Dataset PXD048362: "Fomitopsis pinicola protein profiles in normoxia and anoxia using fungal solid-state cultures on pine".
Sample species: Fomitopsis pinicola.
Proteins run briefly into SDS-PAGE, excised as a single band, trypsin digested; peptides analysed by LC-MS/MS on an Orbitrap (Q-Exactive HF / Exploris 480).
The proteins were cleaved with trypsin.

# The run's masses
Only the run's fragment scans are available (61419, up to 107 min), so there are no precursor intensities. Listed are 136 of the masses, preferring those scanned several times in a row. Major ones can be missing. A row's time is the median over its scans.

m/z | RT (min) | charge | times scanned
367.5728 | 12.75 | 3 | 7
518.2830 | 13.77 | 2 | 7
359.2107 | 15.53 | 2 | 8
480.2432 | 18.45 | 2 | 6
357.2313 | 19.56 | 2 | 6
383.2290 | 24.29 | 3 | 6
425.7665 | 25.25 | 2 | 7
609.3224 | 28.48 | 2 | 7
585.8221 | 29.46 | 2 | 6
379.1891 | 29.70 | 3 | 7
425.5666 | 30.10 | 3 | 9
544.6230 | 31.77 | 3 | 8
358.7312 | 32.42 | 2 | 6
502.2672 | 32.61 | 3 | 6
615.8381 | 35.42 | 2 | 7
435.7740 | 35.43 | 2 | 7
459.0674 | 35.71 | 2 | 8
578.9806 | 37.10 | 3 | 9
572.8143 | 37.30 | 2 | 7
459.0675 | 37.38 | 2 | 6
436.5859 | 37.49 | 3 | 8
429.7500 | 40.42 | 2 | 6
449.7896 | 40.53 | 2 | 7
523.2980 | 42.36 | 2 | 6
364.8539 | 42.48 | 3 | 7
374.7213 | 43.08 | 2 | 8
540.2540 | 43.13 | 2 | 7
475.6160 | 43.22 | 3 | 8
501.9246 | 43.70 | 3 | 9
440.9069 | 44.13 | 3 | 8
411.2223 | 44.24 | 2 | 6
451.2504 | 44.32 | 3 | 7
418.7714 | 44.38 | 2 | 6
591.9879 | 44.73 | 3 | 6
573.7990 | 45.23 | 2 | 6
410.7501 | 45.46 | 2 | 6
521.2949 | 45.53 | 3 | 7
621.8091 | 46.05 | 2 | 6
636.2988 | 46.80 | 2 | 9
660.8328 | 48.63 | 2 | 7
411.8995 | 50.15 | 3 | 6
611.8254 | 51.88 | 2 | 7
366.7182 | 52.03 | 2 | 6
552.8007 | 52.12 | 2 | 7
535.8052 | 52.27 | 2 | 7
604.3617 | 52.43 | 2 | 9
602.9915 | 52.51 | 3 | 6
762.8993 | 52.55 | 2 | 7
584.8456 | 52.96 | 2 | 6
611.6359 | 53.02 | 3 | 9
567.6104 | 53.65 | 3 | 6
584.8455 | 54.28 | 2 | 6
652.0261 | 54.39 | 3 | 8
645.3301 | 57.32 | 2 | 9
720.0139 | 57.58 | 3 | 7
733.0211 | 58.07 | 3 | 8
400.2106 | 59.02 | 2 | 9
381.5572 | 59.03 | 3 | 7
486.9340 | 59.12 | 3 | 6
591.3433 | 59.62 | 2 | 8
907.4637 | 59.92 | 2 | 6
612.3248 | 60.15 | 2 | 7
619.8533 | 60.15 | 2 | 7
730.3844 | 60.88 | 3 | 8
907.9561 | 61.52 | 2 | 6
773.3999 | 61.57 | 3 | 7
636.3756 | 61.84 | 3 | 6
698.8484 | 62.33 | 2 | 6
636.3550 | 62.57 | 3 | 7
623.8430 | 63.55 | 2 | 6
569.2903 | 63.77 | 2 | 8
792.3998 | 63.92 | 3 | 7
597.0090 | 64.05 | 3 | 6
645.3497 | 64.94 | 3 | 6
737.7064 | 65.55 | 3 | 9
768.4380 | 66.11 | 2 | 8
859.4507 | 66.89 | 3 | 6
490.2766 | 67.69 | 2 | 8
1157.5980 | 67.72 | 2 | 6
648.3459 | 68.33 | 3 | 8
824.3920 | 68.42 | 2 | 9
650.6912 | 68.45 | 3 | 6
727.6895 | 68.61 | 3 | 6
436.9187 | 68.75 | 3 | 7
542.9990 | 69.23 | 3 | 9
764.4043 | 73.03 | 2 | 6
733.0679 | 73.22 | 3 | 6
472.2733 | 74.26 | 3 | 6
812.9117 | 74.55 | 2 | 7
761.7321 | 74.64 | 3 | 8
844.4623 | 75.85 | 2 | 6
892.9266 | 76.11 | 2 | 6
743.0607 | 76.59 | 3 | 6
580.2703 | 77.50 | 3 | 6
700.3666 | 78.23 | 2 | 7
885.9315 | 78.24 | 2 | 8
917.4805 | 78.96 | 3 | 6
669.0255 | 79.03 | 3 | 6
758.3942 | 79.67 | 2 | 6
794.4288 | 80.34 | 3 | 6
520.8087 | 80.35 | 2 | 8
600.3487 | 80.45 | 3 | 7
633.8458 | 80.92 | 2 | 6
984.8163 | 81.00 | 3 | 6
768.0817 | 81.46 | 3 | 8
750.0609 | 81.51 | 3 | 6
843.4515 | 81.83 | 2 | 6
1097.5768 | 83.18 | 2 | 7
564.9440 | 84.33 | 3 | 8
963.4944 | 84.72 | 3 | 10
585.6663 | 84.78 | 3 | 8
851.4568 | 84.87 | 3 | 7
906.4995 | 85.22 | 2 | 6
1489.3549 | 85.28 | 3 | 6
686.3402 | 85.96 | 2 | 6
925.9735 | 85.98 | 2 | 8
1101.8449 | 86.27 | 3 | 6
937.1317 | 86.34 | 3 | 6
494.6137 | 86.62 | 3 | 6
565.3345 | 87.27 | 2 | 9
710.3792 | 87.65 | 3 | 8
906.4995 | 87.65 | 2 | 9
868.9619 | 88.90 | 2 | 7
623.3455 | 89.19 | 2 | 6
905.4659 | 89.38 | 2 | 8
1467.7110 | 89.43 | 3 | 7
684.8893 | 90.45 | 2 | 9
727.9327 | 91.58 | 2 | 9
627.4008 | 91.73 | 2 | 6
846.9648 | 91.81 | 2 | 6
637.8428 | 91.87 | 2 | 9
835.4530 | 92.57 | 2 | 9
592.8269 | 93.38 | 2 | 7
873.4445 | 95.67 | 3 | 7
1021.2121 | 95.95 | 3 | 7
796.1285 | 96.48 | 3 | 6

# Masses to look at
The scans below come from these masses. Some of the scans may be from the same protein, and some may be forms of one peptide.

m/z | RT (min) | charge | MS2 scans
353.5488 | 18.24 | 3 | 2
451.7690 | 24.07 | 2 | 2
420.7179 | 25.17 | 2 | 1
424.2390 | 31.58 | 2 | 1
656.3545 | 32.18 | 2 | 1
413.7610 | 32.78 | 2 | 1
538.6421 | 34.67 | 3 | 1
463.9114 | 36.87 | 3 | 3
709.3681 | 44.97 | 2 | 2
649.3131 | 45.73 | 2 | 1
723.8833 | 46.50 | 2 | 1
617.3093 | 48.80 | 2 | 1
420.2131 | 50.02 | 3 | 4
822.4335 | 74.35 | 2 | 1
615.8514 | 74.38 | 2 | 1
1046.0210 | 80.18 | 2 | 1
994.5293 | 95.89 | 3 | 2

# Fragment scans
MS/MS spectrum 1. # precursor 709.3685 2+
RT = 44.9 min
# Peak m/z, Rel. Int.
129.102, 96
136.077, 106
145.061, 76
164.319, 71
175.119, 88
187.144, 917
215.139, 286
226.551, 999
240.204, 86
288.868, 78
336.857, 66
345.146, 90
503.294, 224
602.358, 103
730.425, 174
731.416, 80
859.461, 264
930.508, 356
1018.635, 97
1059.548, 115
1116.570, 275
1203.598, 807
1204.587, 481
Labelled peaks:
ion	m/z
y1 +R	175.12
y4 +SQL	503.29
y5 +V	602.36
y6 +Q	730.43
y7 +E	859.46
y8 +A	930.51
y9 +E	1059.55
y10 +G	1116.57
y11 +S	1203.60
b2 +TL	215.14
a2	187.14
internal-SG	145.06
Peptide candidates:
#1 TLSGEAEQVSQLR	99%
Protein: Uncharacterized protein (FOMPIDRAFT_1031620, S8E448, Fomitopsis schrenkii)

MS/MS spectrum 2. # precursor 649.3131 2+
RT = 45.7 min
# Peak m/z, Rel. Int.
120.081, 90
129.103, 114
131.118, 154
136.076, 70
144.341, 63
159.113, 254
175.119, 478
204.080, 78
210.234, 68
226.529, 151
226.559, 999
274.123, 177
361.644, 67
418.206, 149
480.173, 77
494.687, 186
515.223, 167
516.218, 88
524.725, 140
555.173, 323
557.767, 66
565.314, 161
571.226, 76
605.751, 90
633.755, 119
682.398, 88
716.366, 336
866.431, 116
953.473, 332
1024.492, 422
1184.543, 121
Labelled peaks:
ion	m/z
y1 +R	175.12
y4 +NYI	565.31
y7 +SVD	866.43
y8 +S	953.47
y10 +C[Carbamidomethyl]A	1184.54
b2 +IC[Carbamidomethyl]	274.12
Y immonium	136.08
Peptide candidates:
#1 IC[Carbamidomethyl]ASSVDNYIR	99%
Protein: Uncharacterized protein (FOMPIDRAFT_1031620, S8E448, Fomitopsis schrenkii)

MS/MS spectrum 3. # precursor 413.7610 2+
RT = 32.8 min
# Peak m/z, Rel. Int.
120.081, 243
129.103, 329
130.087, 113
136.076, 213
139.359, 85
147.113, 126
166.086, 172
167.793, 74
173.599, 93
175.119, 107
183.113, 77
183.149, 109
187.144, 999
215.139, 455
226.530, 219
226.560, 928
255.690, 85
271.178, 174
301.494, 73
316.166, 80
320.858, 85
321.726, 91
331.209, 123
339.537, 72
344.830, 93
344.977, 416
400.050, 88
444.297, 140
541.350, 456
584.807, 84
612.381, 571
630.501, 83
Labelled peaks:
ion	m/z
y1 +R	175.12
y3 +VG	331.21
y4 +I	444.30
y5 +P	541.35
y5^2	271.18
y6 +A	612.38
b2 +TI	215.14
a2	187.14
Peptide candidates:
#1 TIAPIVGR	99%
Protein: Pre-mRNA-splicing factor CEF1 (FOMPIDRAFT_1160973, S8FK14, Fomitopsis schrenkii)

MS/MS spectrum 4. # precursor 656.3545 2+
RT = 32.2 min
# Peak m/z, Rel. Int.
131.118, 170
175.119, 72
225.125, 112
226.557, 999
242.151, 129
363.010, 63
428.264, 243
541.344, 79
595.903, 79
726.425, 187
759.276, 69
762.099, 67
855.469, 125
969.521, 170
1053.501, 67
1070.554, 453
Labelled peaks:
ion	m/z
y1 +R	175.12
y4 +GPV	428.26
y5 +L	541.34
y7 +NA	726.43
y8 +E	855.47
y9 +N	969.52
y10 +T	1070.55
b2 +LQ	242.15
b2-17	225.13
Peptide candidates:
#1 LQTNENALGPVR	99%
Protein: Pre-mRNA-splicing factor CEF1 (FOMPIDRAFT_1160973, S8FK14, Fomitopsis schrenkii)

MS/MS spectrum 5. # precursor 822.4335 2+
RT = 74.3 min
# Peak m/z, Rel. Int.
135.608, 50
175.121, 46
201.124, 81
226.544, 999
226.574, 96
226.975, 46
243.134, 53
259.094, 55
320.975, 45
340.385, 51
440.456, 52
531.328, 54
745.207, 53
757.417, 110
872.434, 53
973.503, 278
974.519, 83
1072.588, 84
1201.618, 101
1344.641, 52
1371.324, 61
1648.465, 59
Labelled peaks:
ion	m/z
y1 +R	175.12
y5	531.33
y10	973.50
y11 +V	1072.59
y12 +E	1201.62
b2 +SL	201.12
Peptide candidates:
#1 SLLEEVGGNVDLAATR	90%
Protein: RNA polymerase II degradation factor 1 (FOMPIDRAFT_1031168, S8E239, Fomitopsis schrenkii)

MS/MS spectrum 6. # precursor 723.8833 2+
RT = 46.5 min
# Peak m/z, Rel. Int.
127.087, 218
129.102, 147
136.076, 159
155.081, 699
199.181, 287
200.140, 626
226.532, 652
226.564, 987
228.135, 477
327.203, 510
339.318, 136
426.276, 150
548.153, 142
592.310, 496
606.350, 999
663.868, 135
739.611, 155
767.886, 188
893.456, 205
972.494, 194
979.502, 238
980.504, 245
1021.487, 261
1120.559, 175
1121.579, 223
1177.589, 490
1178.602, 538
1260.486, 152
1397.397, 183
Labelled peaks:
ion	m/z
y6	592.31
y10	1021.49
y11 +V	1120.56
b2 +NL	228.14
b3 +V	327.20
b4 +V	426.28
y1-18	129.10
a2	200.14
Y immonium	136.08
Peptide candidates:
#1 NLVVVDNTPGAYGK	90%
Protein: Acetyl-CoA synthetase-like protein (FOMPIDRAFT_1061853, S8DXT5, Fomitopsis schrenkii)

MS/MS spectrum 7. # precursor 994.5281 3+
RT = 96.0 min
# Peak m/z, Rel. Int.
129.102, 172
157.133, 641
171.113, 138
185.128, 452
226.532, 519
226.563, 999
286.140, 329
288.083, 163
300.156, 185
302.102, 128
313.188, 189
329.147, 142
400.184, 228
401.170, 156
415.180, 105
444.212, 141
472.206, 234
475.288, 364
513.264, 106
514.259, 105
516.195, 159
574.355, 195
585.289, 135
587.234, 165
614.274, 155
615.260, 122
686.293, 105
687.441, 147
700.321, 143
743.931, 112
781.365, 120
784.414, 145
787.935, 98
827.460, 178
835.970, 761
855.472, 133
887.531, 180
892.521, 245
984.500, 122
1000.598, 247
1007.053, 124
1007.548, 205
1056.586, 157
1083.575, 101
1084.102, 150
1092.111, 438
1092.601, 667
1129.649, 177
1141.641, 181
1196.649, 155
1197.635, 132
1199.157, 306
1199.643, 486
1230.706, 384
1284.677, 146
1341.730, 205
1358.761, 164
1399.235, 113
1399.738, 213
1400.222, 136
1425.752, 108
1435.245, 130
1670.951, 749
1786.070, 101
Labelled peaks:
ion	m/z
y4	475.29
y5 +V	574.36
y6 +L	687.44
y8 +AE	887.53
y9 +L	1000.60
y10 +E	1129.65
y11 +T	1230.71
y12 +Q	1358.76
y13^2 +K	743.93
y15 +PS	1670.95
y15^2	835.97
y16^2 +I	892.52
y18^2 +ND	1007.05
y19^2 +V	1056.59
y20^2 +A	1092.11
y21^2 +V	1141.64
y22^2 +D	1199.16
y25^2 +DGL	1341.73
y26^2 +D	1399.24
b2 +LA	185.13
b3 +D	300.16
b4 +D	415.18
b5 +G	472.21
b6 +L	585.29
b7 +D	700.32
y1-18	129.10
y15-17^2	827.46
y20-17^2	1083.58
y27-18^2	1425.75
b8-18	781.37
a2	157.13
a5	444.21
internal-GL	171.11
internal-DGL	286.14
internal-DDG	288.08
internal-ADD	302.10
internal-PSK	313.19
internal-VND	329.15
internal-AVND	400.18
internal-DDGL	401.17
y18^2 iso1	1007.55
y26^2 iso1	1399.74
Peptide candidates:
#1 LADDGLDVAVNDIPSKQTELAELVSQIK	99%
Protein: NAD-binding protein (FOMPIDRAFT_120251, S8FAK1, Fomitopsis schrenkii)

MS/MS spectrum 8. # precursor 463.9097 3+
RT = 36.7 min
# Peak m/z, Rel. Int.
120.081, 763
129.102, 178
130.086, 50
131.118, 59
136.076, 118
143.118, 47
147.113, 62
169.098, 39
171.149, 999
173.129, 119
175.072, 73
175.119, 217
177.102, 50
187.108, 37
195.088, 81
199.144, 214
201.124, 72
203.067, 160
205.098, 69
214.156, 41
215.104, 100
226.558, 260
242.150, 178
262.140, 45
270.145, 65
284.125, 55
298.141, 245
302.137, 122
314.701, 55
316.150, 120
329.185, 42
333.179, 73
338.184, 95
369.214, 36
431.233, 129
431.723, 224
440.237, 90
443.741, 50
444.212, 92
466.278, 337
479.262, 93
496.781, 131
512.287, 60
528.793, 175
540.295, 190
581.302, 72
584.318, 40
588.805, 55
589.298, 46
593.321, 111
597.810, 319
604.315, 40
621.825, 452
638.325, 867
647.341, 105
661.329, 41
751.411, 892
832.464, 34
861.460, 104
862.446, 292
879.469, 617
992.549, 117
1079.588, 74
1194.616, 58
Labelled peaks:
ion	m/z
y1 +R	175.12
y5^2	314.70
y7^2 +EE	443.74
y9^2 +GL	528.79
y10^2 +E	593.32
y11^2 +G	621.83
b2 +FG	205.10
y10-18^2	584.32
a2	177.10
F immonium	120.08
Peptide candidates:
#1 FGEGLEEVPTRR	99%
Protein: DUF125-domain-containing protein (DAEQUDRAFT_731983, A0A165LY82, Daedalea quercina)

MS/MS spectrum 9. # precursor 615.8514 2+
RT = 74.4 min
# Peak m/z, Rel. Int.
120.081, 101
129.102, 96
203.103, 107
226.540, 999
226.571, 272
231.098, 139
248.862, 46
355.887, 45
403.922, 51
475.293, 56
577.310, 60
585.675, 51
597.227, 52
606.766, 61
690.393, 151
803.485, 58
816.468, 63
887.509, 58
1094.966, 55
Labelled peaks:
ion	m/z
y4	475.29
y7 +ELV	816.47
y8 +A	887.51
b2 +TE	231.10
y1-18	129.10
a2	203.10
Peptide candidates:
#1 TELAELVSQIK	90%
Protein: NAD-binding protein (FOMPIDRAFT_120251, S8FAK1, Fomitopsis schrenkii)

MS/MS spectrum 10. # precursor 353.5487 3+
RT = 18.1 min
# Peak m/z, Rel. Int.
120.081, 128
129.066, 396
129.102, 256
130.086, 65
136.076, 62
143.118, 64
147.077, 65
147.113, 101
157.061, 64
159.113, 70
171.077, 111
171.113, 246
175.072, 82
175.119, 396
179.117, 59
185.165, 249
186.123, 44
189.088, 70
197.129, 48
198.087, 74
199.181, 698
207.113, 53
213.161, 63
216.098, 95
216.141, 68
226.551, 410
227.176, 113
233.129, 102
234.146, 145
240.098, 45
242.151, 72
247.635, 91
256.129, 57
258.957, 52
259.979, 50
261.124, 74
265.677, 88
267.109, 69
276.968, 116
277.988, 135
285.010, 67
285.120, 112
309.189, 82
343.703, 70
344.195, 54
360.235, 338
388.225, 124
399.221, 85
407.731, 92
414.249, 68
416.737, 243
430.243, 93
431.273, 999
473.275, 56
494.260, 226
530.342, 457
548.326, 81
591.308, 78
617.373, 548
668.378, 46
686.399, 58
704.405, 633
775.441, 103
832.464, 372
Labelled peaks:
ion	m/z
y1 +R	175.12
y3 +GK	360.24
y4 +A	431.27
y4^2	216.14
y5 +V	530.34
y5^2	265.68
y6 +S	617.37
y6^2	309.19
y7 +S	704.41
y8 +A	775.44
y8^2	388.23
y9 +G	832.46
y9^2	416.74
y10^2 +L	473.28
b2 +IL	227.18
y4-17	414.25
y7-18	686.40
y7-18^2	343.70
y7-17^2	344.20
y9-18^2	407.73
a2	199.18
internal-GA	129.07
internal-LG-28	143.12
internal-SS-28	147.08
internal-SS-18	157.06
internal-LG	171.11
internal-SS	175.07
internal-GK	186.12
internal-GAS-18	198.09
internal-GAS	216.10
internal-LGA	242.15
Peptide candidates:
#1 ILGASSVAGKR	98%
Protein: NAD-binding protein (FOMPIDRAFT_120251, S8FAK1, Fomitopsis schrenkii)

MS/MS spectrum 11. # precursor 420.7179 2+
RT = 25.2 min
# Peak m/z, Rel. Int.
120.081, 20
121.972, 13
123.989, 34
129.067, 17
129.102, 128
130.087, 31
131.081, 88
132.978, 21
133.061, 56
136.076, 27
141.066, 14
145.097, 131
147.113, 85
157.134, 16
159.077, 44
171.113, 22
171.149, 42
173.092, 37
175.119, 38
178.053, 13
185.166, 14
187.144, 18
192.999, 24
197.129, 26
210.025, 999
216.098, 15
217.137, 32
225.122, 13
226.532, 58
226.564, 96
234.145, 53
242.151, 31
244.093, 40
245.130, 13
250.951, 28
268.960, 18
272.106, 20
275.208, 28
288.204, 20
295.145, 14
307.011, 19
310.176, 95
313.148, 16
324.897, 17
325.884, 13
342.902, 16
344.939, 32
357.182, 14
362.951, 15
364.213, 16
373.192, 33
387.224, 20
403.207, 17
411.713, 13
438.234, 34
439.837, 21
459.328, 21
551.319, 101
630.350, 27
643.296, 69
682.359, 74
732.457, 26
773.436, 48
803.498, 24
Labelled peaks:
ion	m/z
y1 +K	147.11
y2 +Y	310.18
y3 +Q	438.23
y4 +L	551.32
y5 +M	682.36
b2 +GT	159.08
y1-18	129.10
y1-17	130.09
b2-18	141.07
b3-18	272.11
a2	131.08
parent-18^2	411.71
Y immonium	136.08
Peptide candidates:
#1 GTMLQYK	98%
Protein: NAD-binding protein (FOMPIDRAFT_120251, S8FAK1, Fomitopsis schrenkii)

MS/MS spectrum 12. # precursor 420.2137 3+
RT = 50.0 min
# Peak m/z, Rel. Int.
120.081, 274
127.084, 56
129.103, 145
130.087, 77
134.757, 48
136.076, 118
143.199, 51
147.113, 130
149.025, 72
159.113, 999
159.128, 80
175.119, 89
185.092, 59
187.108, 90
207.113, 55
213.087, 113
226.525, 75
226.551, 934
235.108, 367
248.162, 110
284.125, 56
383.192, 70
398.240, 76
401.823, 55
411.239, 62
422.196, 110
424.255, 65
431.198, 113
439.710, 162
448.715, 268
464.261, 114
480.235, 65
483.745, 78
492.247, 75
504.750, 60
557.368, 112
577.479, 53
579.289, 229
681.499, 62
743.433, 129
Labelled peaks: no assignments
Peptide candidates: no reliable match

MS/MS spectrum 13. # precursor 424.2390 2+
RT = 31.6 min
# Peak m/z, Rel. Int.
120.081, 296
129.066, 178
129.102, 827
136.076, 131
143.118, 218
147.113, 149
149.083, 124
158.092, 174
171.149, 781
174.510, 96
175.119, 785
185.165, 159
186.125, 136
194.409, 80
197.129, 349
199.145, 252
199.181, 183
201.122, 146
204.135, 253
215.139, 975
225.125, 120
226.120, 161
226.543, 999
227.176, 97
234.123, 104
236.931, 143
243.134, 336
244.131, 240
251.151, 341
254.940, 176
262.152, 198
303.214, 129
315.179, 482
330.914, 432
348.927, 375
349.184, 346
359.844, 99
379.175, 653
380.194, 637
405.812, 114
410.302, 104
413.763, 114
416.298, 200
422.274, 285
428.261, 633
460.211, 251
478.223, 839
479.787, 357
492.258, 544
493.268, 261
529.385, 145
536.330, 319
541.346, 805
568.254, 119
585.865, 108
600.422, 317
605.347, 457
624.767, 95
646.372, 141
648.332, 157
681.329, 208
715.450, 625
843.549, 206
Labelled peaks: no assignments
Peptide candidates: no peptide assigned

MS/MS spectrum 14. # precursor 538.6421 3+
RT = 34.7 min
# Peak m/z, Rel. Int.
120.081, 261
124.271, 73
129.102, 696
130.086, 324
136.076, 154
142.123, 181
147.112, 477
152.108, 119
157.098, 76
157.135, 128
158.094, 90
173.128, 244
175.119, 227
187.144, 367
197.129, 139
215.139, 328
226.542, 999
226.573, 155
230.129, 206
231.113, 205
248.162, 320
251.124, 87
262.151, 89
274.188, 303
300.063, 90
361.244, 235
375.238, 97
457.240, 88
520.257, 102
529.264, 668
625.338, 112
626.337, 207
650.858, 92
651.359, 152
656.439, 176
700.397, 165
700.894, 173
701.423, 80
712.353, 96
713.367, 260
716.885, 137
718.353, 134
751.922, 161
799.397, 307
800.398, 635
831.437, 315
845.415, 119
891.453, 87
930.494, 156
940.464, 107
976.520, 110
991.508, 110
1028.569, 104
Labelled peaks:
ion	m/z
y1 +K	147.11
y2 +T	248.16
y3 +L	361.24
y6 +PVV	656.44
y9 +EEN	1028.57
y12^2 +GSK	650.86
y13^2 +V	700.40
b2 +IT	215.14
y1-18	129.10
y1-17	130.09
b2-18	197.13
b9-18	940.46
a2	187.14
y13^2 iso1	700.89
Peptide candidates:
#1 ITVGSKEENPVVLTK	99%
Protein: histidinol-phosphate transaminase (FOMPIDRAFT_1031985, S8F700, Fomitopsis schrenkii)

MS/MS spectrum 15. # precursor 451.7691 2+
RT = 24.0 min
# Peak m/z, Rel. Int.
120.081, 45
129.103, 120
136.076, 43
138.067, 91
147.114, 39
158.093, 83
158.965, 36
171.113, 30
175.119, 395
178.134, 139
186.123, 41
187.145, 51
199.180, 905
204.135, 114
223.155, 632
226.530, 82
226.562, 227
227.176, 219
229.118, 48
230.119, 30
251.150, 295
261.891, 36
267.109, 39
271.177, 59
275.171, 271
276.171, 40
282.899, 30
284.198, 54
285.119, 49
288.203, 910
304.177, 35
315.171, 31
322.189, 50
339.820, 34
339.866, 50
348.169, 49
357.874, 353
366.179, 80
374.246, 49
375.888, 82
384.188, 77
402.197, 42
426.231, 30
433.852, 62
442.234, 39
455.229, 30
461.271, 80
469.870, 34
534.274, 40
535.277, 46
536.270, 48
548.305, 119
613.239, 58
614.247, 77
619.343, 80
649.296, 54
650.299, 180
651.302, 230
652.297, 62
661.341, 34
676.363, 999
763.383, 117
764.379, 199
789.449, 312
Compared with scan 10, this peptide measures about 156.10 Da lighter. Shared peaks include scan 10's b2. Shifted by that mass: scan 10's y3 to 204.14 (y2 here), y4 to 275.17 (y3 here), y6 to 461.27 (y5 here), y7 to 548.31 (y6 here), y8 to 619.34 (y7 here).
Labelled peaks:
ion	m/z
y1 +K	147.11
y2 +G	204.14
y3 +A	275.17
y5 +SV	461.27
y6 +S	548.31
y7 +A	619.34
y8 +G	676.36
y9 +L	789.45
b2 +IL	227.18
b3 +G	284.20
y1-18	129.10
y2-18	186.12
a2	199.18
Peptide candidates:
#1 ILGASSVAGK	95%
#2 IIGASSVAGK	5%
Protein: NAD-binding protein (FOMPIDRAFT_120251, S8FAK1, Fomitopsis schrenkii)

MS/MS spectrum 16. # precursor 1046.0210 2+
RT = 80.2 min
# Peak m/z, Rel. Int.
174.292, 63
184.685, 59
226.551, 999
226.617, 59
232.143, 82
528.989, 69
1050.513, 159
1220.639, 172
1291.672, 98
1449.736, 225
Labelled peaks:
ion	m/z
y2 +GR	232.14
y10	1050.51
y12 +GI	1220.64
y13 +A	1291.67
y15 +GT	1449.74
Peptide candidates:
#1 VGDAADLGTAGITALAYSPN[Deamidated]GR	55%
Protein: Uncharacterized protein (FOMPIDRAFT_1031620, S8E448, Fomitopsis schrenkii), if the peptide is right

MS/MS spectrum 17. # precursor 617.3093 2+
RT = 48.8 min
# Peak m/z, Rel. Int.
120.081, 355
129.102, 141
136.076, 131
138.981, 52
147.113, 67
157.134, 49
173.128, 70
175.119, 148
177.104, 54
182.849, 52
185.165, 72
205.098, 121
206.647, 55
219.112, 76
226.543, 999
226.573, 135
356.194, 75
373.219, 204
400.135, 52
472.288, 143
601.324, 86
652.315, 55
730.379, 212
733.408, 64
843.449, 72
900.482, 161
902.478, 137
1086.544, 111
Labelled peaks:
ion	m/z
y1 +R	175.12
y3 +PT	373.22
y4 +V	472.29
y5 +E	601.32
y6 +E	730.38
y7 +L	843.45
y8 +G	900.48
y10 +GE	1086.54
b2 +FG	205.10
y3-17	356.19
a2	177.10
F immonium	120.08
Peptide candidates:
#1 FGEGLEEVPTR	99%
Protein: DUF125-domain-containing protein (DAEQUDRAFT_731983, A0A165LY82, Daedalea quercina)

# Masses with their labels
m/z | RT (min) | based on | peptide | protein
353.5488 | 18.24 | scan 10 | ILGASSVAGKR | NAD-binding protein (S8FAK1)
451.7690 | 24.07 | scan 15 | ILGASSVAGK | NAD-binding protein (S8FAK1)
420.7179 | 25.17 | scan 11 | GTMLQYK | NAD-binding protein (S8FAK1)
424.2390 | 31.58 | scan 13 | not assigned | -
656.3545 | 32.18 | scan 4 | LQTNENALGPVR | Pre-mRNA-splicing factor CEF1 (S8FK14)
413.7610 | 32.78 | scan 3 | TIAPIVGR | Pre-mRNA-splicing factor CEF1 (S8FK14)
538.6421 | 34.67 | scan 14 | ITVGSKEENPVVLTK | histidinol-phosphate transaminase (S8F700)
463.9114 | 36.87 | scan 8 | FGEGLEEVPTRR | DUF125-domain-containing protein (A0A165LY82)
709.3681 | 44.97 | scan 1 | TLSGEAEQVSQLR | Uncharacterized protein (S8E448)
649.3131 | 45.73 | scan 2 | IC[Carbamidomethyl]ASSVDNYIR | Uncharacterized protein (S8E448)
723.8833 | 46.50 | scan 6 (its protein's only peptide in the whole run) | NLVVVDNTPGAYGK | Acetyl-CoA synthetase-like protein (S8DXT5) (rests on one peptide)
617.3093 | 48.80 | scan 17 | FGEGLEEVPTR | DUF125-domain-containing protein (A0A165LY82)
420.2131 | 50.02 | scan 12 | not assigned | -
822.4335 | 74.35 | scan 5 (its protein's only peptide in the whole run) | SLLEEVGGNVDLAATR | RNA polymerase II degradation factor 1 (S8E239) (rests on one peptide)
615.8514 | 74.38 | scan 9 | TELAELVSQIK | NAD-binding protein (S8FAK1)
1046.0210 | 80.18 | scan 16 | VGDAADLGTAGITALAYSPN[Deamidated]GR (uncertain) | Uncharacterized protein (S8E448), if the peptide is right
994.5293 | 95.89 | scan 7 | LADDGLDVAVNDIPSKQTELAELVSQIK | NAD-binding protein (S8FAK1)

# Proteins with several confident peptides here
- Scans 1 and 2: 2 peptides of Uncharacterized protein (FOMPIDRAFT_1031620, S8E448, Fomitopsis schrenkii). These scans cover residues 269-279 and 291-303 of its 336 residues. Scan 16 may belong here too.
- Scans 3 and 4: 2 peptides of Pre-mRNA-splicing factor CEF1 (FOMPIDRAFT_1160973, S8FK14, Fomitopsis schrenkii). These scans cover residues 84-91 and 765-776 of its 839 residues.
- Scans 7, 9, 10, 11 and 15: 5 peptides of NAD-binding protein (FOMPIDRAFT_120251, S8FAK1, Fomitopsis schrenkii). These scans cover residues 25-52, 118-124 and 139-149 of its 248 residues.
- Scans 8 and 17: 2 peptides of DUF125-domain-containing protein (DAEQUDRAFT_731983, A0A165LY82, Daedalea quercina). These scans cover residues 224-235 of its 326 residues.